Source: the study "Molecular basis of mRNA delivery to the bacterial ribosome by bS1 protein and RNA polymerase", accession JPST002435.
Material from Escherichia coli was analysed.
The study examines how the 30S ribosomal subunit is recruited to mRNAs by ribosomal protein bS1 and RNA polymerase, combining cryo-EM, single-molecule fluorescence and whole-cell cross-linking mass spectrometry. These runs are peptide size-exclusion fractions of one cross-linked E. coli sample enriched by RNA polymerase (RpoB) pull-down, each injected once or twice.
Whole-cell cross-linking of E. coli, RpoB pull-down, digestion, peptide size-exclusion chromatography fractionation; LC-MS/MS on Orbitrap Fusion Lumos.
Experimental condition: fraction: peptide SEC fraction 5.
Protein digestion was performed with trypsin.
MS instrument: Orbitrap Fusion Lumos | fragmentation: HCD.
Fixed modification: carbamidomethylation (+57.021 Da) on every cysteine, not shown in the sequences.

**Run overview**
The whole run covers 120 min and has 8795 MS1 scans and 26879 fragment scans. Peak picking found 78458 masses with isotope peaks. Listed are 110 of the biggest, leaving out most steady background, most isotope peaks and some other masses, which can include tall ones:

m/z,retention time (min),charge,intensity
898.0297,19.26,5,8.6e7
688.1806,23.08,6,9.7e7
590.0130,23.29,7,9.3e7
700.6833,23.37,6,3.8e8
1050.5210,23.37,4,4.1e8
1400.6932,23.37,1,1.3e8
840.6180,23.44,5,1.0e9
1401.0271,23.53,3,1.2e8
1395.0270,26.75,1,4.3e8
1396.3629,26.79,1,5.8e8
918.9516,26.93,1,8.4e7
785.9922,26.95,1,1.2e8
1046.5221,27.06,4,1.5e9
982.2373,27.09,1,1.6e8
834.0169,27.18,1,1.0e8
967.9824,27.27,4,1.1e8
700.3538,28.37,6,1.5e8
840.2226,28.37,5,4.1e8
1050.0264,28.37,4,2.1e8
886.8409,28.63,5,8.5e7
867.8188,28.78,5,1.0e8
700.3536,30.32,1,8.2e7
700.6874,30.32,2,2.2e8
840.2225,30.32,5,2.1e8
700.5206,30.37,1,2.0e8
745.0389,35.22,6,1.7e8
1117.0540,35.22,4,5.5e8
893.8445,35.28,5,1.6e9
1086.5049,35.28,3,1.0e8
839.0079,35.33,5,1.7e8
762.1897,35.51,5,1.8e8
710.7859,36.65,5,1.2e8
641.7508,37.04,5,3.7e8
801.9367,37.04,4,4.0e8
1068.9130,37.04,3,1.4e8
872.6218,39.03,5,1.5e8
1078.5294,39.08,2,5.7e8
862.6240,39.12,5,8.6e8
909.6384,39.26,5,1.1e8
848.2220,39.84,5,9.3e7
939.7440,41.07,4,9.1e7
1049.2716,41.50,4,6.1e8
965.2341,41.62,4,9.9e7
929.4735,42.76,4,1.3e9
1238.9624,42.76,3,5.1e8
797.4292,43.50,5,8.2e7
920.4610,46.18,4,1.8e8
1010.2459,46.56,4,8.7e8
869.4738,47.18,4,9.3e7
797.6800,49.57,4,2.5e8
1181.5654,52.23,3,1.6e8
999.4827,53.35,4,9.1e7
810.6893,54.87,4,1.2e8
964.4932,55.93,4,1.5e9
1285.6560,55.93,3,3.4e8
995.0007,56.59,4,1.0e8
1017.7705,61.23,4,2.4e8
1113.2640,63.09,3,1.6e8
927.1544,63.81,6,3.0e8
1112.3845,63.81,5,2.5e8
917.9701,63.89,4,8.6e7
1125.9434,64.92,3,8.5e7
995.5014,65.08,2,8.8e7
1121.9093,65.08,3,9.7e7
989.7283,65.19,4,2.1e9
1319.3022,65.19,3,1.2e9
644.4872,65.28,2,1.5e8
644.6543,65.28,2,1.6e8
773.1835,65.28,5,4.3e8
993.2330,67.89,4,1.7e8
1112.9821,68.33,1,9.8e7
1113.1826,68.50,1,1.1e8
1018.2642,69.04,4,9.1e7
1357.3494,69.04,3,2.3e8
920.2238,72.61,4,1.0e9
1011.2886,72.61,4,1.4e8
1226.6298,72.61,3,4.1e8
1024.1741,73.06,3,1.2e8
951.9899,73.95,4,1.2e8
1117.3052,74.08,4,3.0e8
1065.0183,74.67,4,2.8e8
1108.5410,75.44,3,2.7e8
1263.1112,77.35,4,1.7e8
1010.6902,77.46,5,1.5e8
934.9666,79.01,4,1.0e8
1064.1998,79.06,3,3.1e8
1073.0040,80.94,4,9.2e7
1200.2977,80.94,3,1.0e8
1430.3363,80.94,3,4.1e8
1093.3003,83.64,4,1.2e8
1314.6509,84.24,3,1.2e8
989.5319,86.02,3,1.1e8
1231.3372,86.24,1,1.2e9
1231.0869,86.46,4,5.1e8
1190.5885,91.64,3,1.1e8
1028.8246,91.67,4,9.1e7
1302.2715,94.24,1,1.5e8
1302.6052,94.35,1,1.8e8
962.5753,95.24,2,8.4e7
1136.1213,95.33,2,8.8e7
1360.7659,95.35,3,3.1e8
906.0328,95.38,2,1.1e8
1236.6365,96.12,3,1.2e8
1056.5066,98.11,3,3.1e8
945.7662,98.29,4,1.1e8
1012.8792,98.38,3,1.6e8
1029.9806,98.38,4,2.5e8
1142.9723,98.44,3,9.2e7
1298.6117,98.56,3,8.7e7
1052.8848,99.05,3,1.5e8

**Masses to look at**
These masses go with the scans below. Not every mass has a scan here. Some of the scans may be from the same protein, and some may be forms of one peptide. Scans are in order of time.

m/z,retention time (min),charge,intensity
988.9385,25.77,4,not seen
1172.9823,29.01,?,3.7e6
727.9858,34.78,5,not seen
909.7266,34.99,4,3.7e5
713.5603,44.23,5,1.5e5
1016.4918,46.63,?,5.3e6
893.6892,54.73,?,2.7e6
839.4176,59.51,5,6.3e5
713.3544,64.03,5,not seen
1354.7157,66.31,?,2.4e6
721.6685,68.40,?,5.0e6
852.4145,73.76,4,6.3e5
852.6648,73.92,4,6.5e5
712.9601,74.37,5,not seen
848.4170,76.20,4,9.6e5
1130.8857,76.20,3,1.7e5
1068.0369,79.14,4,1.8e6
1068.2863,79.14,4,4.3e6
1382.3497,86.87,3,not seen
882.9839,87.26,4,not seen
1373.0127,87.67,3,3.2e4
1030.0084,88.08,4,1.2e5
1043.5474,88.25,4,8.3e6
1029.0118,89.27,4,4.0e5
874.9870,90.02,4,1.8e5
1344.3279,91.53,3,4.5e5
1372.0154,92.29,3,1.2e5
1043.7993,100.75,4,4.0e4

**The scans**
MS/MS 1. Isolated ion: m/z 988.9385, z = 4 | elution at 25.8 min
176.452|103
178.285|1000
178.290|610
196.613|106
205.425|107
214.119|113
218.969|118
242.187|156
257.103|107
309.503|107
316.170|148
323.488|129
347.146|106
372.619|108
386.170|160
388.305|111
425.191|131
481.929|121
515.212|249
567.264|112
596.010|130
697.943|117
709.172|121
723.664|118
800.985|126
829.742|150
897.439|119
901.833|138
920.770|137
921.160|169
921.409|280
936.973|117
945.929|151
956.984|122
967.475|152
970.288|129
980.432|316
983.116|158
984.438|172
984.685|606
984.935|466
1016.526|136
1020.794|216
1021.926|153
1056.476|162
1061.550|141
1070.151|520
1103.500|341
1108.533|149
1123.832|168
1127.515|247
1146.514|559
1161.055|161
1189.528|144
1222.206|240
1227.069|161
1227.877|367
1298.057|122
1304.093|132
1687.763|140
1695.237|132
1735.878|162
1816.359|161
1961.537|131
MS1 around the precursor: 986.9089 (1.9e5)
ID: GDVNEETFNEAYMMHTTTSPHYGIVASTETAAAMM(+15.99)K selected as M+1
Posterior probability: 45%
Lower-ranked matches: GDVNEETFNEAYMMHTTTSPHYGIVASTETAAAM(+15.99)MK selected as M+1, 40%
The fragments leave the site open.
From: Inducible lysine decarboxylase (cadA, P0A9H4)
Explained peaks for the first candidate: 425.191 is y3 | 567.264 is y5 | 1056.476 is y10 | 1127.515 is y11 | 897.439 is y17++ | 1161.055 is y22++ | 1020.794 is y28+++ | 1103.500 is y30+++ | 1146.514 is y31+++ | 1189.528 is y32+++ | 386.170 is b4 | 515.212 is b5 | 984.438 is precursor-NH3++++ | 214.119 is internal AAA | 984.685 is precursor-NH3++++ M+1 | 984.935 is precursor-NH3++++ M+2

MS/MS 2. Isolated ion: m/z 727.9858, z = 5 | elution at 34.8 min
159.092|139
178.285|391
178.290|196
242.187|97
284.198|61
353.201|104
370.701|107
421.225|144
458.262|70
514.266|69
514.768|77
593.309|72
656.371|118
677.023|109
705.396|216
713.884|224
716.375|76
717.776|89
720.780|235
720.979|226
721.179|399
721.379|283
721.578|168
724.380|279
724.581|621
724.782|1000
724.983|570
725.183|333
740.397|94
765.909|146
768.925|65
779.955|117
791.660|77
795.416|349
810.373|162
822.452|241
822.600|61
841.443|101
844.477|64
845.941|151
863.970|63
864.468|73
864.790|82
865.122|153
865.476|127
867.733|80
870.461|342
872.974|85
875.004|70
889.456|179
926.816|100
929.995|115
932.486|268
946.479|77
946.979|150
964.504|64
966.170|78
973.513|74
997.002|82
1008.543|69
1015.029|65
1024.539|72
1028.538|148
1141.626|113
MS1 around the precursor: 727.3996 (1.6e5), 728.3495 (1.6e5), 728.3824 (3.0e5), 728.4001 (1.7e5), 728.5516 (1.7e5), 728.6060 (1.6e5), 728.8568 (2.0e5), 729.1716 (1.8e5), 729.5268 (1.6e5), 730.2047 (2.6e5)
ID: VKETPNATWPVHAVITNSTYDGLLYNTDFIKK
Posterior probability: 99%
Lower-ranked matches: n/a
From: Inducible lysine decarboxylase (cadA, P0A9H4)
Explained peaks: 865.476 is y7 | 1028.538 is y8 | 1141.626 is y9 | 656.371 is y11++ | 713.884 is y12++ | 795.416 is y13++ | 845.941 is y14++ | 889.456 is y15++ | 593.309 is y15+++ | 946.479 is y16++ | 997.002 is y17++ | 870.461 is y23+++ | 932.486 is y24+++ | 966.170 is y25+++ | 458.262 is b4 | 740.397 is b7 | 370.701 is b7++ | 841.443 is b8 | 421.225 is b8++ | 514.266 is b9++ | 716.375 is b13++ | 765.909 is b14++ | 822.452 is b15++ | 872.974 is b16++ | 929.995 is b17++ | 973.513 is b18++ | 863.970 is b16-H2O++ | 864.468 is b16-NH3++ | 964.504 is b18-H2O++ | 1015.029 is b19-H2O++ | 724.380 is precursor-H2O^5 | 724.581 is precursor-NH3^5 | 242.187 is internal IK | 284.198 is internal AVI | 159.092 is imm W | 514.768 is b9++ M+1 | 724.782 is precursor-NH3^5 M+1 | 724.983 is precursor-NH3^5 M+2 | 725.183 is precursor-NH3^5 M+3 | 946.979 is y16++ M+1

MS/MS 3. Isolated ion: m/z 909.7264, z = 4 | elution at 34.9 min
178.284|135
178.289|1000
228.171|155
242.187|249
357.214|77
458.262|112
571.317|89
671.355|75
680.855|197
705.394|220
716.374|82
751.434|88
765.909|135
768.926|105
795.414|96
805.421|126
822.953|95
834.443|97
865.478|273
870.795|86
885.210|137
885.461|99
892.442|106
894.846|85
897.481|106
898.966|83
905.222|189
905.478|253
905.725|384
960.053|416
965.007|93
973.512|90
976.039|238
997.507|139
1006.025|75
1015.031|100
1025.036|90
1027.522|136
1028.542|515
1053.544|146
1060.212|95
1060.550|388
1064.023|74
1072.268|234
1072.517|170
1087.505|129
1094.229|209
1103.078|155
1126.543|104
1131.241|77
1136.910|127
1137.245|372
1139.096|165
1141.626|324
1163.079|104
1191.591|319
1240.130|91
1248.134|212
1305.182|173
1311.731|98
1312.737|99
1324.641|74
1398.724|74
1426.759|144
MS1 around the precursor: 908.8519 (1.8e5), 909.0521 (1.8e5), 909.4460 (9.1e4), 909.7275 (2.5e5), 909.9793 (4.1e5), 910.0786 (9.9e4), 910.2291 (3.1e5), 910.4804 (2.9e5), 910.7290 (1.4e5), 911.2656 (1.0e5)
The same neutral mass as scan 2, at another charge and at about the same time. The peaks in common include that scan's b4, b13++, b14++, b18++, y7, y8, y9 and y13++.
ID: VKETPNATWPVHAVITNSTYDGLLYNTDFIKK
Posterior probability: 99%
Lower-ranked matches: n/a
From: Inducible lysine decarboxylase (cadA, P0A9H4)
Explained peaks: 751.434 is y6 | 865.478 is y7 | 1028.542 is y8 | 1141.626 is y9 | 571.317 is y9++ | 1311.731 is y11 | 1426.759 is y12 | 795.414 is y13++ | 1053.544 is y18++ | 1103.078 is y19++ | 1305.182 is y23++ | 1060.212 is y28+++ | 1136.910 is y30+++ | 228.171 is b2 | 357.214 is b3 | 458.262 is b4 | 1027.522 is b9 | 680.855 is b12++ | 716.374 is b13++ | 765.909 is b14++ | 973.512 is b18++ | 1163.079 is b21++ | 1191.591 is b22++ | 1248.134 is b23++ | 965.007 is b18-NH3++ | 1015.031 is b19-H2O++ | 905.222 is precursor-H2O++++ | 242.187 is internal IK | 905.478 is precursor-H2O++++ M+1 | 905.725 is precursor-H2O++++ M+2 | 1137.245 is y30+++ M+1 | 1312.737 is y11 M+1

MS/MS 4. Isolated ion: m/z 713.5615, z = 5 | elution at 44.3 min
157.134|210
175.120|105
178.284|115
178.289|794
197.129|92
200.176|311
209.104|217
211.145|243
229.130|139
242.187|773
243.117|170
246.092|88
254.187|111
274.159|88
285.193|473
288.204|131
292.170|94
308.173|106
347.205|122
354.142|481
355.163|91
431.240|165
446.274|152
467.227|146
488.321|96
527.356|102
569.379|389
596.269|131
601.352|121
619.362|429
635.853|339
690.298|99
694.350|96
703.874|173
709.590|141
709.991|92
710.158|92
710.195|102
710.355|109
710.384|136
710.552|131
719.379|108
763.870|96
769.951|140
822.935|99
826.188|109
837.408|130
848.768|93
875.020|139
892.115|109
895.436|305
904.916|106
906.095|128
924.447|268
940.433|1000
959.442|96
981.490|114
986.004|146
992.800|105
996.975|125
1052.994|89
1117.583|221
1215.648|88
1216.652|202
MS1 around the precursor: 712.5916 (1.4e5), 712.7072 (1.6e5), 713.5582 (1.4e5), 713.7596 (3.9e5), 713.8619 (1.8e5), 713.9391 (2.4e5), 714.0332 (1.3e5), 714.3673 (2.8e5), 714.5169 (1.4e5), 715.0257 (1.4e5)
ID: none found

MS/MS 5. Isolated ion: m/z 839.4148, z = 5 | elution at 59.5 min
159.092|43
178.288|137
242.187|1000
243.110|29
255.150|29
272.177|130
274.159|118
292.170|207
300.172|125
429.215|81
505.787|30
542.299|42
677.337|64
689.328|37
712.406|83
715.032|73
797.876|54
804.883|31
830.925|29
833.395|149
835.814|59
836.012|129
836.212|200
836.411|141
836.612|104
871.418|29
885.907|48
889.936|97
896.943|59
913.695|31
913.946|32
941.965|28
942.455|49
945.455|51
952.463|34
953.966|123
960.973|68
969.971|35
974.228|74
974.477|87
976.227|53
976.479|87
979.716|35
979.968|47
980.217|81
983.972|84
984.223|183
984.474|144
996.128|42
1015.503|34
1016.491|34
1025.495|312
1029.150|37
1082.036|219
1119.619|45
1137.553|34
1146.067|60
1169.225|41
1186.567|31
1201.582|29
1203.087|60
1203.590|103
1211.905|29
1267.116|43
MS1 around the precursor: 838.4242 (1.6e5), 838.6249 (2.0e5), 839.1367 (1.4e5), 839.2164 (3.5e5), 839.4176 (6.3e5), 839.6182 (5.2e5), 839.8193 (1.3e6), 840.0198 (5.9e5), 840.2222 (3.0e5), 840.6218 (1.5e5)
ID: none found

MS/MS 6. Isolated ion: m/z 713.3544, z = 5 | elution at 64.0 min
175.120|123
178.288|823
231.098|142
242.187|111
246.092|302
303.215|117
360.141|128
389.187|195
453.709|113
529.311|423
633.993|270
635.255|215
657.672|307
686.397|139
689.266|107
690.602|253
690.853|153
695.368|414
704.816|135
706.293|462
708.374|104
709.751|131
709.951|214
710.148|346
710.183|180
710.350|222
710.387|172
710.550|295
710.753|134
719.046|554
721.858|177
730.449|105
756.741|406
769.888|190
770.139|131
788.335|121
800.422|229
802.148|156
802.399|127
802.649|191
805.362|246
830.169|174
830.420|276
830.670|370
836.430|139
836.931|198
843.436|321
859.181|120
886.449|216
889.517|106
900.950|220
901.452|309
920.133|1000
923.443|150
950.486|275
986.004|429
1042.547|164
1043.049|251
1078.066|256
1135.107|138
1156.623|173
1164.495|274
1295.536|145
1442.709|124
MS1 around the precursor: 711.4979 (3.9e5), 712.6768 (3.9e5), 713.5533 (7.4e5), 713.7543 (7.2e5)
ID: MNLEM(+15.99)AVTEEMLAIAVETKPHFCCLVPEKR
Posterior probability: 90%
Lower-ranked matches: M(+15.99)NLEMAVTEEMLAIAVETKPHFCCLVPEKR, 10%
The fragments leave the site open.
From: Pyridoxine 5'-phosphate synthase (pdxJ, P0A795)
Explained peaks for the first candidate: 175.120 is y1 | 303.215 is y2 | 529.311 is y4 | 1442.709 is y11 | 721.858 is y11++ | 836.430 is y13++ | 900.950 is y14++ | 950.486 is y15++ | 633.993 is y15+++ | 986.004 is y16++ | 657.672 is y16+++ | 1042.547 is y17++ | 695.368 is y17+++ | 1078.066 is y18++ | 719.046 is y18+++ | 756.741 is y19+++ | 800.422 is y20+++ | 843.436 is y21+++ | 886.449 is y22+++ | 920.133 is y23+++ | 246.092 is b2 | 635.255 is b5 | 706.293 is b6 | 805.362 is b7 | 1164.495 is b10 | 1295.536 is b11 | 689.266 is b6-NH3 | 788.335 is b7-NH3 | 709.751 is precursor-H2O^5 | 709.951 is precursor-NH3^5 | 231.098 is internal TE | 360.141 is internal TEE | 710.148 is precursor-NH3^5 M+1 | 710.350 is precursor-NH3^5 M+2 | 710.550 is precursor-NH3^5 M+3 | 836.931 is y13++ M+1 | 901.452 is y14++ M+1 | 1043.049 is y17++ M+1

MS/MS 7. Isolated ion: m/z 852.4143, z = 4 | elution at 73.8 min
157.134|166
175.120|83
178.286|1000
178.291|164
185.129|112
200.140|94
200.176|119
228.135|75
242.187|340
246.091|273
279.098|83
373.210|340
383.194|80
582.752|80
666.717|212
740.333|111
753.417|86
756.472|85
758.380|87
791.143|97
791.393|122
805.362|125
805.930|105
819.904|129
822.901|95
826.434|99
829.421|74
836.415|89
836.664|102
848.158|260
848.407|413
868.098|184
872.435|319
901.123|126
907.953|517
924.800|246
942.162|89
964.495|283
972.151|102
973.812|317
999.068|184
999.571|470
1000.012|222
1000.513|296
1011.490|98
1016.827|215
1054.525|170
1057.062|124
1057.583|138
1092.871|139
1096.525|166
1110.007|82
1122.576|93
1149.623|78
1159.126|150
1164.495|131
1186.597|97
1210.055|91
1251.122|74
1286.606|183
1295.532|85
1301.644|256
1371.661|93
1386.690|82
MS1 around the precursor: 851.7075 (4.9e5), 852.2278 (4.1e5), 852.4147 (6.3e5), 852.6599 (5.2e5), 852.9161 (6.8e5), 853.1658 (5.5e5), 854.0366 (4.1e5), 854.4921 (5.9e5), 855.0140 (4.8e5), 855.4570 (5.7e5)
Against scan 6, the neutral mass is about 156.11 Da lighter. Shared peaks include scan 6's b2, b7, b10 and b11. Shifted by that mass, divided by the ion's charge: that scan's y4 to 373.210 (y3 here), y11 to 1286.606 (y10 here), y13++ to 758.380 (y12++ here), y14++ to 822.901 (y13++ here), y15++ to 872.435 (y14++ here).
ID: MNLEM(+15.99)AVTEEMLAIAVETKPHFCCLVPEK
Posterior probability: 95%
Lower-ranked matches: n/a
From: Pyridoxine 5'-phosphate synthase (pdxJ, P0A795)
Explained peaks: 373.210 is y3 | 1286.606 is y10 | 758.380 is y12++ | 822.901 is y13++ | 872.435 is y14++ | 907.953 is y15++ | 964.495 is y16++ | 1000.012 is y17++ | 1186.597 is y20++ | 1251.122 is y21++ | 1301.644 is y22++ | 868.098 is y22+++ | 901.123 is y23+++ | 1386.690 is y24++ | 924.800 is y24+++ | 973.812 is y25+++ | 1016.827 is y26+++ | 1054.525 is y27+++ | 791.143 is y27++++ | 246.091 is b2 | 805.362 is b7 | 1164.495 is b10 | 1295.532 is b11 | 836.415 is precursor-CH4SO++++ | 848.158 is precursor-NH3++++ | 157.134 is internal LA-CO | 185.129 is internal LA | 200.140 is internal NL-CO | 228.135 is internal NL | 791.393 is y27++++ M+1 | 836.664 is precursor-CH4SO++++ M+1 | 848.407 is precursor-NH3++++ M+1 | 1000.513 is y17++ M+1

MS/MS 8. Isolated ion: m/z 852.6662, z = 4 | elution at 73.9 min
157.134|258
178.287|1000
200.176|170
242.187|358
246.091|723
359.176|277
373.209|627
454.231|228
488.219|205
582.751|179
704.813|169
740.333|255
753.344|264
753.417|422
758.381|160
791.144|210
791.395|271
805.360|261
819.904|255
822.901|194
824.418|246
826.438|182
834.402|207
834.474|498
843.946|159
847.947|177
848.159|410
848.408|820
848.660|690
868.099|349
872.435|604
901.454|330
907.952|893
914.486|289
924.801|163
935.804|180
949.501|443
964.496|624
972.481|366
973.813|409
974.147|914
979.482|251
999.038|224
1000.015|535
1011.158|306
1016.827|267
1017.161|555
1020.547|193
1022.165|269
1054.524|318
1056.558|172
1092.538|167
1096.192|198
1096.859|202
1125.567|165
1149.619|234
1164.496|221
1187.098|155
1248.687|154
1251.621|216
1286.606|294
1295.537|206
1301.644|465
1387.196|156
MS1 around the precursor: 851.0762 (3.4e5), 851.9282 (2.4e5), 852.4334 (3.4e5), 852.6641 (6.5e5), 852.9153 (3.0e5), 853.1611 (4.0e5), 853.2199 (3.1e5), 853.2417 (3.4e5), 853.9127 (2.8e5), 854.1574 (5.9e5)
ID: MNLEM(+15.99)AVTEEMLAIAVETKPHFCCLVPEK selected as M+1
Posterior probability: 99%
Lower-ranked matches: n/a
From: Pyridoxine 5'-phosphate synthase (pdxJ, P0A795)
Explained peaks: 373.209 is y3 | 1286.606 is y10 | 758.381 is y12++ | 822.901 is y13++ | 872.435 is y14++ | 907.952 is y15++ | 964.496 is y16++ | 1000.015 is y17++ | 1056.558 is y18++ | 791.395 is y20+++ | 1301.644 is y22++ | 868.099 is y22+++ | 924.801 is y24+++ | 973.813 is y25+++ | 1016.827 is y26+++ | 1054.524 is y27+++ | 791.144 is y27++++ | 1092.538 is y28+++ | 246.091 is b2 | 359.176 is b3 | 488.219 is b4 | 805.360 is b7 | 1164.496 is b10 | 1295.537 is b11 | 1251.621 is b22++ | 848.159 is precursor-NH3++++ | 848.408 is precursor-NH3++++ M+1 | 848.660 is precursor-NH3++++ M+2 | 974.147 is y25+++ M+1 | 1017.161 is y26+++ M+1

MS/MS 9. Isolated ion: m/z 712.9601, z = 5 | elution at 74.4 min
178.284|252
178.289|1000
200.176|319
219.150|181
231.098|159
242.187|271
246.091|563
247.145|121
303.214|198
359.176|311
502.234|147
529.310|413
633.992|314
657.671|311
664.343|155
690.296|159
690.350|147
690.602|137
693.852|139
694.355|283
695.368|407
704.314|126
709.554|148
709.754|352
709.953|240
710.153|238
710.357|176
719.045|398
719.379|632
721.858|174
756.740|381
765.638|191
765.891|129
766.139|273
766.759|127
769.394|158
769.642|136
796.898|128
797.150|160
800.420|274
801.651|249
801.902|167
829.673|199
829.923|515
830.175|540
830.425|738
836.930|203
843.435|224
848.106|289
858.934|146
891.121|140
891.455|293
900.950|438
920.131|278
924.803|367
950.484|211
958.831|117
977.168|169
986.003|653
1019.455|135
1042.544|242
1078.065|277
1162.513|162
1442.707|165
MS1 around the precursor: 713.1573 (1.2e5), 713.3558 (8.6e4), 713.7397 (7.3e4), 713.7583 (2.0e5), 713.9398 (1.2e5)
Against scan 6, the neutral mass is about 1.97 Da lighter. The peaks in common include that scan's y17++, y17+++, y18++, y18+++, y19+++, y20+++, y21+++ and y23+++. Moved by the same mass: scan 6's b6 to 704.314, b10 to 1162.513.
ID: MNLE(+14.02)MAVTEEMLAIAVETKPHFCCLVPEKR
Posterior probability: 70%
Lower-ranked matches: MNLEMAVTEE(+14.02)MLAIAVETKPHFCCLVPEKR, 15%; MNLEMAVTE(+14.02)EMLAIAVETKPHFCCLVPEKR, 5%
The fragments leave the site open.
From: Pyridoxine 5'-phosphate synthase (pdxJ, P0A795)
Explained peaks for the first candidate: 303.214 is y2 | 529.310 is y4 | 1442.707 is y11 | 721.858 is y11++ | 900.950 is y14++ | 950.484 is y15++ | 633.992 is y15+++ | 986.003 is y16++ | 657.671 is y16+++ | 1042.544 is y17++ | 695.368 is y17+++ | 1078.065 is y18++ | 719.045 is y18+++ | 756.740 is y19+++ | 800.420 is y20+++ | 843.435 is y21+++ | 920.131 is y23+++ | 246.091 is b2 | 359.176 is b3 | 502.234 is b4 | 704.314 is b6 | 1162.513 is b10 | 709.554 is precursor-NH3^5 | 709.754 is precursor-NH3^5 M+1 | 709.953 is precursor-NH3^5 M+2 | 710.153 is precursor-NH3^5 M+3 | 719.379 is y18+++ M+1

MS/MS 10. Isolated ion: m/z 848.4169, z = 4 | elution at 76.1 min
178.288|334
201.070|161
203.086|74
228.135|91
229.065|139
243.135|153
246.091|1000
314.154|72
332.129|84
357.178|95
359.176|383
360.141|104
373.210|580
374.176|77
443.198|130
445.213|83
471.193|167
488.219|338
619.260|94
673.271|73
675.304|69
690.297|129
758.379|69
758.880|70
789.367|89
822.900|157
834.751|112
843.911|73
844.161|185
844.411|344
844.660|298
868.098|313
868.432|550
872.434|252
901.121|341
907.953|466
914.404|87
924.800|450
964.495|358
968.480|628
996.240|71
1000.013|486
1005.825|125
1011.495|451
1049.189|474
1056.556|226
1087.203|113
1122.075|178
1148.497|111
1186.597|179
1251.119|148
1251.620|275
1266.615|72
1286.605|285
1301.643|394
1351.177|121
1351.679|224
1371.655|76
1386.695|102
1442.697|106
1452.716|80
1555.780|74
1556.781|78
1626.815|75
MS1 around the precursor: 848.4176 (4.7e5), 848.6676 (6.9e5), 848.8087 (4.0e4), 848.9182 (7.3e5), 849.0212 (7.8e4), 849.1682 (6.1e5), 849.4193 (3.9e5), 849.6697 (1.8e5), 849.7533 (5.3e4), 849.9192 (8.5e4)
Relative to scan 7, the neutral mass is about 15.99 Da lighter. The peaks in common include that scan's y17++, y20++, y21++, y22++, y22+++, y23+++, y24++ and y24+++. Shifted by that mass, divided by the ion's charge: scan 7's b7 to 789.367, b10 to 1148.497, y25+++ to 968.480, y26+++ to 1011.495, y27+++ to 1049.189.
ID: MNLEMAVTEEMLAIAVETKPHFCCLVPEK
Posterior probability: 99%
Lower-ranked matches: n/a
From: Pyridoxine 5'-phosphate synthase (pdxJ, P0A795)
Explained peaks: 373.210 is y3 | 1286.605 is y10 | 758.379 is y12++ | 822.900 is y13++ | 872.434 is y14++ | 907.953 is y15++ | 964.495 is y16++ | 1000.013 is y17++ | 1056.556 is y18++ | 1122.075 is y19++ | 1186.597 is y20++ | 1251.119 is y21++ | 1301.643 is y22++ | 868.098 is y22+++ | 1351.177 is y23++ | 901.121 is y23+++ | 1386.695 is y24++ | 924.800 is y24+++ | 968.480 is y25+++ | 1011.495 is y26+++ | 1049.189 is y27+++ | 1087.203 is y28+++ | 246.091 is b2 | 359.176 is b3 | 488.219 is b4 | 619.260 is b5 | 690.297 is b6 | 789.367 is b7 | 1148.497 is b10 | 229.065 is b2-NH3 | 471.193 is b4-NH3 | 673.271 is b6-NH3 | 843.911 is precursor-H2O++++ | 844.161 is precursor-NH3++++ | 203.086 is internal MA | 228.135 is internal NL | 243.135 is internal LE | 332.129 is internal EMA | 357.178 is internal NLE | 360.141 is internal TEE | 374.176 is internal LEM | 445.213 is internal LEMA | 758.880 is y12++ M+1 | 844.411 is precursor-NH3++++ M+1 | 844.660 is precursor-NH3++++ M+2 | 868.432 is y22+++ M+1 | 1251.620 is y21++ M+1 | 1351.679 is y23++ M+1

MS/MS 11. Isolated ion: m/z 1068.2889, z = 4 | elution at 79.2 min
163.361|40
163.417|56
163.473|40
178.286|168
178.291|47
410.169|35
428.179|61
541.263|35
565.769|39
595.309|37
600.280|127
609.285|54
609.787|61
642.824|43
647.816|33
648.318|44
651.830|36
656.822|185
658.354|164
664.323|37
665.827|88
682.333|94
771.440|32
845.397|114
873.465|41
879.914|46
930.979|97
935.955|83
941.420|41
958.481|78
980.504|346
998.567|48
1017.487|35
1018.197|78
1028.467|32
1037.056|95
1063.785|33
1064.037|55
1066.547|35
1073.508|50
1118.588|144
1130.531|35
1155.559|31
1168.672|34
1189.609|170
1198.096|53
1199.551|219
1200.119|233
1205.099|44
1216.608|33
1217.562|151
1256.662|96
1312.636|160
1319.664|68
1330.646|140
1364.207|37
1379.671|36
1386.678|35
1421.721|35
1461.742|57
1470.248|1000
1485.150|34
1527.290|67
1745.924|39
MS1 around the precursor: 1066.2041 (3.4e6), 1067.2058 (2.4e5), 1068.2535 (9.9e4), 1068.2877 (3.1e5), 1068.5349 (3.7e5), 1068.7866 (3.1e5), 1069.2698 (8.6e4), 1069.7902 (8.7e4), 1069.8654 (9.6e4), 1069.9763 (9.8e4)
ID: AHWSTVYLDGSLPDSQIYYLVDASYQQAVNLLPEEKR selected as M+1
Posterior probability: 99%
Lower-ranked matches: n/a
From: Uncharacterized protein YjbR (yjbR, P0AF51)
Explained peaks: 658.354 is y5 | 771.440 is y6 | 998.567 is y8 | 1168.672 is y10 | 1745.924 is y15 | 873.465 is y15++ | 930.979 is y16++ | 1037.056 is y18++ | 1118.588 is y19++ | 1200.119 is y20++ | 1256.662 is y21++ | 1364.207 is y23++ | 1421.721 is y24++ | 1470.248 is y25++ | 1018.197 is y26+++ | 682.333 is b6 | 845.397 is b7 | 958.481 is b8 | 1073.508 is b9 | 1130.531 is b10 | 565.769 is b10++ | 1217.562 is b11 | 609.285 is b11++ | 1330.646 is b12 | 665.827 is b12++ | 935.955 is b17++ | 1017.487 is b18++ | 1155.559 is b20++ | 1205.099 is b21++ | 1461.742 is y25-NH3++ | 664.323 is b6-H2O | 1199.551 is b11-H2O | 600.280 is b11-H2O++ | 1312.636 is b12-H2O | 656.822 is b12-H2O++ | 1063.785 is precursor-NH3++++ | 428.179 is internal PDSQ | 541.263 is internal PDSQI | 609.787 is b11++ M+1 | 1064.037 is precursor-NH3++++ M+1

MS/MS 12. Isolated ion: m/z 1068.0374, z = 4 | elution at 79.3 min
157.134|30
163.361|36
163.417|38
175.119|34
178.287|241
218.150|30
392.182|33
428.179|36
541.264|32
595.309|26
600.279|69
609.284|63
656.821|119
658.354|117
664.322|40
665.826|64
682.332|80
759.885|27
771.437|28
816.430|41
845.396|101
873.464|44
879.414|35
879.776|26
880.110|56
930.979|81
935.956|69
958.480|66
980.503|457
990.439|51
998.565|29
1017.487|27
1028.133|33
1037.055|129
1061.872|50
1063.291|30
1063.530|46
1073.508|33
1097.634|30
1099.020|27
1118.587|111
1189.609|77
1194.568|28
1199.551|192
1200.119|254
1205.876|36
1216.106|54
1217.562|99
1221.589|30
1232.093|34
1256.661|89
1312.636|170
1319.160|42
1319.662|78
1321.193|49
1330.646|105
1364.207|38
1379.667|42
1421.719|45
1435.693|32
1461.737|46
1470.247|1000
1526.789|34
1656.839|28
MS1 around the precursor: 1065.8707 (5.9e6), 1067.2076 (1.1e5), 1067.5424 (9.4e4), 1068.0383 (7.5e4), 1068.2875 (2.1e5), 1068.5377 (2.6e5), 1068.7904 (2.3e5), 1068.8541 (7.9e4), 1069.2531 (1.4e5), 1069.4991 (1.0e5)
ID: AHWSTVYLDGSLPDSQIYYLVDASYQQAVNLLPEEKR
Posterior probability: 99%
Lower-ranked matches: n/a
From: Uncharacterized protein YjbR (yjbR, P0AF51)
Explained peaks: 175.119 is y1 | 658.354 is y5 | 771.437 is y6 | 998.565 is y8 | 1097.634 is y9 | 873.464 is y15++ | 930.979 is y16++ | 1037.055 is y18++ | 1118.587 is y19++ | 1200.119 is y20++ | 1256.661 is y21++ | 1364.207 is y23++ | 1421.719 is y24++ | 1470.247 is y25++ | 1526.789 is y26++ | 682.332 is b6 | 845.396 is b7 | 958.480 is b8 | 1073.508 is b9 | 1217.562 is b11 | 609.284 is b11++ | 1330.646 is b12 | 665.826 is b12++ | 879.414 is b16++ | 935.956 is b17++ | 1017.487 is b18++ | 1099.020 is b19++ | 1461.737 is y25-NH3++ | 664.322 is b6-H2O | 1199.551 is b11-H2O | 600.279 is b11-H2O++ | 1312.636 is b12-H2O | 656.821 is b12-H2O++ | 1063.530 is precursor-H2O++++ | 392.182 is internal YLD | 428.179 is internal PDSQ | 541.264 is internal PDSQI

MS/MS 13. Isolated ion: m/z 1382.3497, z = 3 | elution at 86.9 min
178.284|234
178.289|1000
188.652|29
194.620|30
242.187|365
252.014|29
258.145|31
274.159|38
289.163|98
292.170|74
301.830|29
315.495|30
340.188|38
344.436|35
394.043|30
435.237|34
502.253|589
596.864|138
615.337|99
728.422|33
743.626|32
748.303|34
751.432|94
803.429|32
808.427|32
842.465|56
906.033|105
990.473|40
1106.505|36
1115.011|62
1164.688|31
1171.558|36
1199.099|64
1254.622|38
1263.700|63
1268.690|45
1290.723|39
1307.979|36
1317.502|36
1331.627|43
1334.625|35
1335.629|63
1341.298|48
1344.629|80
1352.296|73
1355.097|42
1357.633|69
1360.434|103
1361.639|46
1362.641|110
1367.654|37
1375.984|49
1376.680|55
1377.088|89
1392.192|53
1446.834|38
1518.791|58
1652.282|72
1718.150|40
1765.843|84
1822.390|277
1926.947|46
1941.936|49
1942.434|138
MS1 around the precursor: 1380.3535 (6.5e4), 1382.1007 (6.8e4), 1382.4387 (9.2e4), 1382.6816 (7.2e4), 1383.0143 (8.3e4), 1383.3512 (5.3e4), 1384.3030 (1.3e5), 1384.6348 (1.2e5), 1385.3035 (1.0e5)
ID: AHW(+31.99)STVYLDGSLPDSQIYYLVDASYQQAVNLLPEEK
Posterior probability: 35%
Lower-ranked matches: n/a
From: Uncharacterized protein YjbR (yjbR, P0AF51), if the peptide is right
Explained peaks: 502.253 is y4 | 615.337 is y5 | 728.422 is y6 | 842.465 is y7 | 1268.690 is y11 | 1518.791 is y13 | 1392.192 is y24++ | 990.473 is b8 | 1362.641 is b12 | 1115.011 is b19++ | 1171.558 is b20++ | 1357.633 is b24++ | 1652.282 is b29++ | 1765.843 is b31++ | 1822.390 is b32++ | 258.145 is y2-H2O | 1344.629 is b12-H2O | 1106.505 is b19-NH3++ | 1376.680 is precursor-NH3+++ | 340.188 is internal LPE

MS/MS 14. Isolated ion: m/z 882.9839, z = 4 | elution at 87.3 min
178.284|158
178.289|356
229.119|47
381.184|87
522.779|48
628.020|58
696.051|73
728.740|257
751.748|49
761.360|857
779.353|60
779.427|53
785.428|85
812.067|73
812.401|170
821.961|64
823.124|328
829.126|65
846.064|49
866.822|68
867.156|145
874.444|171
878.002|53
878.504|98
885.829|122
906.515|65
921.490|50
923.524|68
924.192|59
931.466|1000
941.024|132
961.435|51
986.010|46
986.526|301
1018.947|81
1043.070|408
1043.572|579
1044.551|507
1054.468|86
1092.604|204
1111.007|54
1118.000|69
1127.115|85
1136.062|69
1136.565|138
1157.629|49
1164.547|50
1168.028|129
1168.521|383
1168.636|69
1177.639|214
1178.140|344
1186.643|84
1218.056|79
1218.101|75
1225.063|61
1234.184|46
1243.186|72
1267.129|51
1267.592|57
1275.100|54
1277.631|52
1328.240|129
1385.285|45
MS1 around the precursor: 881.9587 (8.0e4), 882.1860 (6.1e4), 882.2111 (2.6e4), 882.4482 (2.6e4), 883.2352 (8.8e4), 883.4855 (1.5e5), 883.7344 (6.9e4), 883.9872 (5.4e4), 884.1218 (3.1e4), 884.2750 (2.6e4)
ID: DLPQGSRPLLVSHGIALGCLVSTILGLPAW(+31.99)AER
Posterior probability: 35%
Lower-ranked matches: n/a
From: Probable phosphoglycerate mutase GpmB (gpmB, P0A7A3), if the peptide is right
Explained peaks: 761.360 is y6 | 381.184 is y6++ | 874.444 is y7 | 931.466 is y8 | 1044.551 is y9 | 522.779 is y9++ | 1157.629 is y10 | 229.119 is b2 | 878.002 is b17++ | 906.515 is b18++ | 986.526 is b19++ | 1043.070 is b20++ | 1092.604 is b21++ | 728.740 is b21+++ | 1186.643 is b23++ | 1243.186 is b24++ | 829.126 is b24+++ | 866.822 is b25+++ | 1328.240 is b26++ | 885.829 is b26+++ | 923.524 is b27+++ | 1127.115 is b22-H2O++ | 1177.639 is b23-H2O++ | 1178.140 is b23-NH3++ | 1234.184 is b24-H2O++ | 867.156 is b25+++ M+1 | 878.504 is b17++ M+1 | 1043.572 is b20++ M+1

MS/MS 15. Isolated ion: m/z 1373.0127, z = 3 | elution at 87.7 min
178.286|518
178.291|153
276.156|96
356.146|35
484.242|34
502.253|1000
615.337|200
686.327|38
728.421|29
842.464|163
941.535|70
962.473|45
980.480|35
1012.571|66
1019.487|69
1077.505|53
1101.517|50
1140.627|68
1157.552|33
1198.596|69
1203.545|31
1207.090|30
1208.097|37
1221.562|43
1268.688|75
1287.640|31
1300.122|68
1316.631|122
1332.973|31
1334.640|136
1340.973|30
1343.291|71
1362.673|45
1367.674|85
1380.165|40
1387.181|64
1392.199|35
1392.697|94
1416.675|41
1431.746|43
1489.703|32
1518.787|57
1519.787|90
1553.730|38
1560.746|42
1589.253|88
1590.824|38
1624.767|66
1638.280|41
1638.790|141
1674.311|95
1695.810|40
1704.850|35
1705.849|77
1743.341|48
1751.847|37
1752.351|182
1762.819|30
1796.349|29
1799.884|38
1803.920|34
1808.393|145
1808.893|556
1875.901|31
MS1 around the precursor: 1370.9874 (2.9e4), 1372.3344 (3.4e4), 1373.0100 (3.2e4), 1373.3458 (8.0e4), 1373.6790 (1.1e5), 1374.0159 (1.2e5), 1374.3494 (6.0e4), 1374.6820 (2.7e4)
ID: AHW(+3.99)STVYLDGSLPDSQIYYLVDASYQQAVNLLPEEK
Posterior probability: 80%
Lower-ranked matches: n/a
From: Uncharacterized protein YjbR (yjbR, P0AF51), if the peptide is right
Explained peaks: 276.156 is y2 | 502.253 is y4 | 615.337 is y5 | 728.421 is y6 | 842.464 is y7 | 941.535 is y8 | 1012.571 is y9 | 1140.627 is y10 | 1268.688 is y11 | 1431.746 is y12 | 1518.787 is y13 | 1704.850 is y15 | 1803.920 is y16 | 1392.199 is y24++ | 686.327 is b6 | 962.473 is b8 | 1077.505 is b9 | 1221.562 is b11 | 1334.640 is b12 | 1019.487 is b18++ | 1157.552 is b20++ | 1207.090 is b21++ | 1300.122 is b23++ | 1638.280 is b29++ | 1751.847 is b31++ | 1808.393 is b32++ | 484.242 is y4-H2O | 1203.545 is b11-H2O | 1316.631 is b12-H2O | 1743.341 is b31-NH3++ | 1799.884 is b32-NH3++ | 356.146 is internal PEE | 1392.697 is y24++ M+1 | 1519.787 is y13 M+1 | 1638.790 is b29++ M+1 | 1808.893 is b32++ M+1

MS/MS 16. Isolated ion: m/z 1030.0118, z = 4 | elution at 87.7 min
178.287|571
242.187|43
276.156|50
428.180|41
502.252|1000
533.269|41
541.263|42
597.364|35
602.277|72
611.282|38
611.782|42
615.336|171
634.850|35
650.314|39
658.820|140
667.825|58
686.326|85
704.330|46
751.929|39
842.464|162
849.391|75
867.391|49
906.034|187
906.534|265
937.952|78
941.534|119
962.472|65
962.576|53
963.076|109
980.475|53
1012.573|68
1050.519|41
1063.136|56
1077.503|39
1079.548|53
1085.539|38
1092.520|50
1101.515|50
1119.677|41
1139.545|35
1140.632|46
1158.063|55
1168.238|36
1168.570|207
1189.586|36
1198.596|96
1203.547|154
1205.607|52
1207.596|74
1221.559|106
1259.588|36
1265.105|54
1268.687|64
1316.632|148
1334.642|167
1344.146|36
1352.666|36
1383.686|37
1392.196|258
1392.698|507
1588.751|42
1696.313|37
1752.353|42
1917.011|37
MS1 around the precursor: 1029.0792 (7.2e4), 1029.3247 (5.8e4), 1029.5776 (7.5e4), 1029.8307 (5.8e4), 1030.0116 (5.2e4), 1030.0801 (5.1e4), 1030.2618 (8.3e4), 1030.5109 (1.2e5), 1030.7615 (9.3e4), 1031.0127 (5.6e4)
ID: AHW(+3.99)STVYLDGSLPDSQIYYLVDASYQQAVNLLPEEK
Posterior probability: 35%
Lower-ranked matches: n/a
From: Uncharacterized protein YjbR (yjbR, P0AF51), if the peptide is right
Explained peaks: 276.156 is y2 | 502.252 is y4 | 615.336 is y5 | 842.464 is y7 | 941.534 is y8 | 1012.573 is y9 | 1140.632 is y10 | 1268.687 is y11 | 634.850 is y11++ | 1917.011 is y17 | 1392.196 is y24++ | 686.326 is b6 | 849.391 is b7 | 962.472 is b8 | 1077.503 is b9 | 1221.559 is b11 | 611.282 is b11++ | 1334.642 is b12 | 667.825 is b12++ | 937.952 is b17++ | 1588.751 is b28++ | 1383.686 is y24-NH3++ | 1203.547 is b11-H2O | 602.277 is b11-H2O++ | 1316.632 is b12-H2O | 658.820 is b12-H2O++ | 428.180 is internal PDSQ | 541.263 is internal PDSQI | 704.330 is internal PDSQIY | 611.782 is b11++ M+1 | 1392.698 is y24++ M+1

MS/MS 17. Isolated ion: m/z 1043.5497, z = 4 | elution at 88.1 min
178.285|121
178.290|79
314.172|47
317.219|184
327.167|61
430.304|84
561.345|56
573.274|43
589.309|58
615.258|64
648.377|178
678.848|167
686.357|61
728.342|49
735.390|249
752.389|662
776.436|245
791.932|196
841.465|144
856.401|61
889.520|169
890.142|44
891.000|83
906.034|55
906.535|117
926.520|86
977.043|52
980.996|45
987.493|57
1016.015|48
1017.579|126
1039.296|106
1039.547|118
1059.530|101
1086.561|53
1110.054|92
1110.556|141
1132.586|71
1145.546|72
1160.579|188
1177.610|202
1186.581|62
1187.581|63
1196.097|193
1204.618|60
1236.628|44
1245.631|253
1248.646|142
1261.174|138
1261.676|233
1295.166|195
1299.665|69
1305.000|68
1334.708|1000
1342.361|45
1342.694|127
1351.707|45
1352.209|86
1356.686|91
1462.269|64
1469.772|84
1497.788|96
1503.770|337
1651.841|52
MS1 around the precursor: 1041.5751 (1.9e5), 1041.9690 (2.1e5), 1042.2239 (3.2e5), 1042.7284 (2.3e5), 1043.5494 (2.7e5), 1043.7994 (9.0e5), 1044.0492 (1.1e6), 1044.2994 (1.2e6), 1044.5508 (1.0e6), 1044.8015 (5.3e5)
ID: AIEMAGIEKDQIGLIVVATTSATHAFPSAACQIQSMLGIK
Posterior probability: 99%
Lower-ranked matches: n/a
From: Beta-ketoacyl-[acyl-carrier-protein] synthase III (fabH, P0A6R2)
Explained peaks: 317.219 is y3 | 430.304 is y4 | 561.345 is y5 | 648.377 is y6 | 776.436 is y7 | 889.520 is y8 | 1017.579 is y9 | 1177.610 is y10 | 589.309 is y10++ | 1248.646 is y11 | 1503.770 is y14 | 752.389 is y14++ | 1016.015 is y19++ | 1059.530 is y20++ | 1110.054 is y21++ | 1160.579 is y22++ | 1196.097 is y23++ | 1245.631 is y24++ | 1295.166 is y25++ | 1351.707 is y26++ | 314.172 is b3 | 573.274 is b6 | 686.357 is b7 | 1186.581 is b11 | 1299.665 is b12 | 1356.686 is b13 | 678.848 is b13++ | 1469.772 is b14 | 735.390 is b14++ | 791.932 is b15++ | 841.465 is b16++ | 891.000 is b17++ | 926.520 is b18++ | 977.043 is b19++ | 1261.174 is b25++ | 1334.708 is b26++ | 890.142 is b26+++ | 1462.269 is b29++ | 1497.788 is b30++ | 1132.586 is b33+++ | 1342.361 is b39+++ | 1187.581 is y23-NH3++ | 1236.628 is y24-H2O++ | 1342.694 is y26-H2O++ | 1039.296 is precursor-NH3++++ | 327.167 is internal PSAA | 615.258 is internal PSAACQ | 1039.547 is precursor-NH3++++ M+1 | 1110.556 is y21++ M+1 | 1261.676 is b25++ M+1 | 1352.209 is y26++ M+1

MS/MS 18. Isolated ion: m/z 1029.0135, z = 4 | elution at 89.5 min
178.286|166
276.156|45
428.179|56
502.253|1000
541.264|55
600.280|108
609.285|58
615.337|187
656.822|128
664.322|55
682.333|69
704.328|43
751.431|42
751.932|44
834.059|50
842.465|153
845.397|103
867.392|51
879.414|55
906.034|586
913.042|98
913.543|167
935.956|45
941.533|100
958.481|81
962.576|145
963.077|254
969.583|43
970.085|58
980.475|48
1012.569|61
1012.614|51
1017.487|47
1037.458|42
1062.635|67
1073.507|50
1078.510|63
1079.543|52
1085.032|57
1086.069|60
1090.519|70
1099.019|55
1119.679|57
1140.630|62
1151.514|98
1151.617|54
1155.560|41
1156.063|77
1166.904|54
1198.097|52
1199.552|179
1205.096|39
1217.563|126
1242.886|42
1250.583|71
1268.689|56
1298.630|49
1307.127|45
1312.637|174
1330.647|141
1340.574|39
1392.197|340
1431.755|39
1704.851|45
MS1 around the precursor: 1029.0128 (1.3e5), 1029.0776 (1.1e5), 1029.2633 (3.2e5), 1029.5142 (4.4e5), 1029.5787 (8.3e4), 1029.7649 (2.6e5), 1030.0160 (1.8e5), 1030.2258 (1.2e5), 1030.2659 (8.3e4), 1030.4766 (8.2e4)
Relative to scan 12, this peptide measures about 156.10 Da lighter. The peaks in common include scan 12's b9, b11, b11++, b12, b16++, b17++, b18++ and b19++. Moved by the same mass, divided by the ion's charge: that scan's y5 to 502.253 (y4 here), y6 to 615.337 (y5 here), y8 to 842.465 (y7 here), y9 to 941.533 (y8 here), y25++ to 1392.197 (y24++ here).
ID: AHWSTVYLDGSLPDSQIYYLVDASYQQAVNLLPEEK
Posterior probability: 99%
Lower-ranked matches: n/a
From: Uncharacterized protein YjbR (yjbR, P0AF51)
Explained peaks: 276.156 is y2 | 502.253 is y4 | 615.337 is y5 | 842.465 is y7 | 941.533 is y8 | 1012.569 is y9 | 1140.630 is y10 | 1268.689 is y11 | 1431.755 is y12 | 1704.851 is y15 | 1392.197 is y24++ | 682.333 is b6 | 845.397 is b7 | 958.481 is b8 | 1073.507 is b9 | 1217.563 is b11 | 609.285 is b11++ | 1330.647 is b12 | 879.414 is b16++ | 935.956 is b17++ | 1017.487 is b18++ | 1099.019 is b19++ | 1155.560 is b20++ | 1205.096 is b21++ | 664.322 is b6-H2O | 1199.552 is b11-H2O | 600.280 is b11-H2O++ | 1312.637 is b12-H2O | 656.822 is b12-H2O++ | 428.179 is internal PDSQ | 541.264 is internal PDSQI | 704.328 is internal PDSQIY | 1156.063 is b20++ M+1

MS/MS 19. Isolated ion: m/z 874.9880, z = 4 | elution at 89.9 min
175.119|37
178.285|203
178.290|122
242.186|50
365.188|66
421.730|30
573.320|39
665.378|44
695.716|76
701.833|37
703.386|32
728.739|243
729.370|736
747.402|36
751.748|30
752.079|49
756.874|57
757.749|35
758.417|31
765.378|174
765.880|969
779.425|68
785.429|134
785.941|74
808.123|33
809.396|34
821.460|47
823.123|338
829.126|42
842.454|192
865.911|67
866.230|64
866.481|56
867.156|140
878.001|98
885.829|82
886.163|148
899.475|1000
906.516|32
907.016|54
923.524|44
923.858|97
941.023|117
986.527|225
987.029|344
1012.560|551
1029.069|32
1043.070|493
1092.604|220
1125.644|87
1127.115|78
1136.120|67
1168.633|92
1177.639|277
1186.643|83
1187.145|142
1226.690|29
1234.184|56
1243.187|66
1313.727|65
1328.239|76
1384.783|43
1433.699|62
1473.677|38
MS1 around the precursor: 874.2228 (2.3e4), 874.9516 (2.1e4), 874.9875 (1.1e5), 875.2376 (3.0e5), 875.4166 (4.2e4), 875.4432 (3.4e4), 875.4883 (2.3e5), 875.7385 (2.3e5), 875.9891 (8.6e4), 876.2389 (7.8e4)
ID: DLPQGSRPLLVSHGIALGCLVSTILGLPAWAER
Posterior probability: 90%
Lower-ranked matches: n/a
From: Probable phosphoglycerate mutase GpmB (gpmB, P0A7A3)
Explained peaks: 175.119 is y1 | 729.370 is y6 | 365.188 is y6++ | 842.454 is y7 | 421.730 is y7++ | 899.475 is y8 | 1012.560 is y9 | 1125.644 is y10 | 1226.690 is y11 | 1313.727 is y12 | 785.941 is b15++ | 821.460 is b16++ | 878.001 is b17++ | 906.516 is b18++ | 986.527 is b19++ | 1043.070 is b20++ | 695.716 is b20+++ | 1092.604 is b21++ | 728.739 is b21+++ | 1136.120 is b22++ | 757.749 is b22+++ | 1186.643 is b23++ | 1243.187 is b24++ | 829.126 is b24+++ | 1328.239 is b26++ | 885.829 is b26+++ | 1384.783 is b27++ | 923.524 is b27+++ | 1127.115 is b22-H2O++ | 1177.639 is b23-H2O++ | 1234.184 is b24-H2O++ | 886.163 is b26+++ M+1 | 907.016 is b18++ M+1 | 923.858 is b27+++ M+1 | 987.029 is b19++ M+1 | 1187.145 is b23++ M+1

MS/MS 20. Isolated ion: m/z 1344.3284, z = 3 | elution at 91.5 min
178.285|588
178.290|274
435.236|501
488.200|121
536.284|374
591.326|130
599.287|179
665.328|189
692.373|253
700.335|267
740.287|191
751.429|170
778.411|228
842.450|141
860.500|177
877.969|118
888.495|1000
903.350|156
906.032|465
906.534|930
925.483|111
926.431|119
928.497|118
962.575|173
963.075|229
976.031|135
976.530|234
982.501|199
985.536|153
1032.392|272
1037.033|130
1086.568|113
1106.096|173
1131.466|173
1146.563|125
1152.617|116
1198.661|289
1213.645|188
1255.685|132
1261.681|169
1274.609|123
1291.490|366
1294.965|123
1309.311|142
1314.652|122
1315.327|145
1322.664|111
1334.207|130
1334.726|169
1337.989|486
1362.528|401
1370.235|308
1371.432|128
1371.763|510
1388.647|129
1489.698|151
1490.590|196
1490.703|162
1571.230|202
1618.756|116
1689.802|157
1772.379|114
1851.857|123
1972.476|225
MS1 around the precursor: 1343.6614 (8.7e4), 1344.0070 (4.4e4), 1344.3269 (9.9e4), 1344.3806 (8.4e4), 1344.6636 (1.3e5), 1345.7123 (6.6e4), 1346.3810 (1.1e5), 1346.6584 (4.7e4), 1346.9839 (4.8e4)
ID: RASYITPVPGGVGPMTVATLIENTLQACVEYHDPQDE selected as M+2
Posterior probability: 98%
Lower-ranked matches: n/a
From: Bifunctional protein FolD (folD, P24186)
Explained peaks: 488.200 is y4 | 740.287 is y6 | 903.350 is y7 | 1032.392 is y8 | 1131.466 is y9 | 1291.490 is y10 | 1362.528 is y11 | 1490.590 is y12 | 1571.230 is y29++ | 591.326 is b5 | 692.373 is b6 | 888.495 is b8 | 1198.661 is b12 | 1255.685 is b13 | 842.450 is b17++ | 877.969 is b18++ | 928.497 is b19++ | 1106.096 is b22++ | 1213.645 is b24++ | 1334.207 is b26++ | 1334.726 is b14-H2O | 976.031 is b20-H2O++ | 1261.681 is b25-NH3++ | 860.500 is a8 | 1337.989 is precursor-NH3+++ | 976.530 is b20-H2O++ M+1

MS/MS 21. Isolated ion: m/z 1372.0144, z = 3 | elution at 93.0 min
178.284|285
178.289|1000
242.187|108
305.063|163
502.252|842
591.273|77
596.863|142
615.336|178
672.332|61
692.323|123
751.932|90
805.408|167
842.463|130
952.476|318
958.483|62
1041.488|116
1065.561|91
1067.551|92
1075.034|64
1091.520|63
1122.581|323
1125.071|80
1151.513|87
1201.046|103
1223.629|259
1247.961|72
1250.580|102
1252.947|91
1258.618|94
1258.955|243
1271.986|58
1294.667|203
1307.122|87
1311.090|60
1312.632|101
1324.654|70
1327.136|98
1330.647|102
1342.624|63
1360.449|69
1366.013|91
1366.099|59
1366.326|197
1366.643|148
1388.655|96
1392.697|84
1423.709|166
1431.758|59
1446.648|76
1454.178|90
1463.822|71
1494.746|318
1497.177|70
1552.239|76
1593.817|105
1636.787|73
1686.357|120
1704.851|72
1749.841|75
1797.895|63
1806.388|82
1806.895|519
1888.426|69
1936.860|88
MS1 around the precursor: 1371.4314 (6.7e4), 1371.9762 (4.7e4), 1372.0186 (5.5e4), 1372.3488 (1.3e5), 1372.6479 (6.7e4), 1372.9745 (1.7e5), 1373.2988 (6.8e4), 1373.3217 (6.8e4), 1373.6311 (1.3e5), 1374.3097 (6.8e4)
ID: AHWSTVYLDGSLPDSQIYYLVDASYQQAVNLLPEEK selected as M+1
Posterior probability: 50%
Lower-ranked matches: AHWSTVYLDGSLPDSQ(+0.98)IYYLVDASYQQAVNLLPEEK, 5%
The 1 Da shift has two readings: isotope or deamidation.
From: Uncharacterized protein YjbR (yjbR, P0AF51), if the peptide is right
Explained peaks for the first candidate: 502.252 is y4 | 615.336 is y5 | 842.463 is y7 | 1431.758 is y12 | 1704.851 is y15 | 958.483 is b8 | 1330.647 is b12 | 1749.841 is b31++ | 1806.388 is b32++ | 1312.632 is b12-H2O | 1797.895 is b32-NH3++ | 1366.013 is precursor-NH3+++ | 1806.895 is b32++ M+1

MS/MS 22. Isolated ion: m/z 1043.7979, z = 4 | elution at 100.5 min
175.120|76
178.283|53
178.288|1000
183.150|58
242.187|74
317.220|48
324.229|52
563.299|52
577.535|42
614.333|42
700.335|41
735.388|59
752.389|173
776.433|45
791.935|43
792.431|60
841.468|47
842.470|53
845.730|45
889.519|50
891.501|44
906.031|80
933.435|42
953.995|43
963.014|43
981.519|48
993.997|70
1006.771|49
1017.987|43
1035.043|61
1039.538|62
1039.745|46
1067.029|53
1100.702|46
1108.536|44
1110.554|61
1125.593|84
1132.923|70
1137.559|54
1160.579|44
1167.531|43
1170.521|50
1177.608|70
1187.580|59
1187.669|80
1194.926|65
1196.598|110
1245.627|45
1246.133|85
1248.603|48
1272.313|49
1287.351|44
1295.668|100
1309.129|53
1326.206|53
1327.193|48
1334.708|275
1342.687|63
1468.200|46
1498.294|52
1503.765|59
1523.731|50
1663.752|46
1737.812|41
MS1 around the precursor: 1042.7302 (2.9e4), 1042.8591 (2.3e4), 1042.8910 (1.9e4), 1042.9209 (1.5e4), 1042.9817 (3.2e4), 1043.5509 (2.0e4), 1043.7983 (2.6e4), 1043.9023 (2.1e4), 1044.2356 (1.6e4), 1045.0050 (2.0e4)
ID: AIEMAGIEKDQIGLIVVATTSATHAFPSAACQIQSMLGIK selected as M+1
Posterior probability: 60%
Lower-ranked matches: n/a
From: Beta-ketoacyl-[acyl-carrier-protein] synthase III (fabH, P0A6R2), if the peptide is right
Explained peaks: 317.220 is y3 | 776.433 is y7 | 889.519 is y8 | 1177.608 is y10 | 1503.765 is y14 | 752.389 is y14++ | 1160.579 is y22++ | 1245.627 is y24++ | 735.388 is b14++ | 791.935 is b15++ | 841.468 is b16++ | 1334.708 is b26++ | 242.187 is y2-H2O | 1187.580 is y23-NH3++ | 1326.206 is b26-NH3++ | 792.431 is b15++ M+1 | 1246.133 is y24++ M+1

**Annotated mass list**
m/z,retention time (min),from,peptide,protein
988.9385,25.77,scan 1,GDVNEETFNEAYMMHTTTSPHYGIVASTETAAAMM(+15.99)K selected as M+1 (site uncertain),cadA
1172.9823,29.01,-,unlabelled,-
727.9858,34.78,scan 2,VKETPNATWPVHAVITNSTYDGLLYNTDFIKK,cadA
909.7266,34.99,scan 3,VKETPNATWPVHAVITNSTYDGLLYNTDFIKK,cadA
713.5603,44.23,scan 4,unlabelled,-
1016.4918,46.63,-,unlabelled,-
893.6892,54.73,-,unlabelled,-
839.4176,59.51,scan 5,unlabelled,-
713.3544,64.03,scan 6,MNLEM(+15.99)AVTEEMLAIAVETKPHFCCLVPEKR (site uncertain),pdxJ
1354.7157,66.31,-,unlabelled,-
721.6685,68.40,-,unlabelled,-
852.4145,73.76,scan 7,MNLEM(+15.99)AVTEEMLAIAVETKPHFCCLVPEK,pdxJ
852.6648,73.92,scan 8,MNLEM(+15.99)AVTEEMLAIAVETKPHFCCLVPEK selected as M+1,pdxJ
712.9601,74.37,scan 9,MNLE(+14.02)MAVTEEMLAIAVETKPHFCCLVPEKR (site uncertain),pdxJ
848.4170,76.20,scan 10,MNLEMAVTEEMLAIAVETKPHFCCLVPEK,pdxJ
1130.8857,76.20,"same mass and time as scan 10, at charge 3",MNLEMAVTEEMLAIAVETKPHFCCLVPEK,pdxJ
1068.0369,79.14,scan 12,AHWSTVYLDGSLPDSQIYYLVDASYQQAVNLLPEEKR,yjbR
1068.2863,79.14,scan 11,AHWSTVYLDGSLPDSQIYYLVDASYQQAVNLLPEEKR selected as M+1,yjbR
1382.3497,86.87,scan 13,AHW(+31.99)STVYLDGSLPDSQIYYLVDASYQQAVNLLPEEK (only a guess),"yjbR, if the peptide is right"
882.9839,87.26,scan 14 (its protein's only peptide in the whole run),DLPQGSRPLLVSHGIALGCLVSTILGLPAW(+31.99)AER (only a guess),"gpmB, if the peptide is right (rests on one peptide)"
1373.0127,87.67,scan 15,AHW(+3.99)STVYLDGSLPDSQIYYLVDASYQQAVNLLPEEK (uncertain),"yjbR, if the peptide is right"
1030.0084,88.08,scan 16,AHW(+3.99)STVYLDGSLPDSQIYYLVDASYQQAVNLLPEEK (only a guess),"yjbR, if the peptide is right"
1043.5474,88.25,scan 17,AIEMAGIEKDQIGLIVVATTSATHAFPSAACQIQSMLGIK,fabH
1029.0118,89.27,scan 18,AHWSTVYLDGSLPDSQIYYLVDASYQQAVNLLPEEK,yjbR
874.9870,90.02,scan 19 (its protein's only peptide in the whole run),DLPQGSRPLLVSHGIALGCLVSTILGLPAWAER,gpmB (rests on one peptide)
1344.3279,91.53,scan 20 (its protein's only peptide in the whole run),RASYITPVPGGVGPMTVATLIENTLQACVEYHDPQDE selected as M+2,folD (rests on one peptide)
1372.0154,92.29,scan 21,AHWSTVYLDGSLPDSQIYYLVDASYQQAVNLLPEEK selected as M+1 (uncertain),"yjbR, if the peptide is right"
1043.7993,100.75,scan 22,AIEMAGIEKDQIGLIVVATTSATHAFPSAACQIQSMLGIK selected as M+1 (uncertain),"fabH, if the peptide is right"

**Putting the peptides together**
- Scans 1, 2 and 3: 2 peptides of Inducible lysine decarboxylase (cadA, P0A9H4). These scans cover residues 289-320 and 382-417 of its 715 residues.
- Scans 6, 7, 8, 9 and 10: 2 peptides of Pyridoxine 5'-phosphate synthase (pdxJ, P0A795). These scans cover residues 69-98 of its 243 residues.
- Scans 11, 12 and 18: 2 peptides of Uncharacterized protein YjbR (yjbR, P0AF51). These scans cover residues 76-112 of its 118 residues. Scans 13, 15, 16 and 21 may belong here too.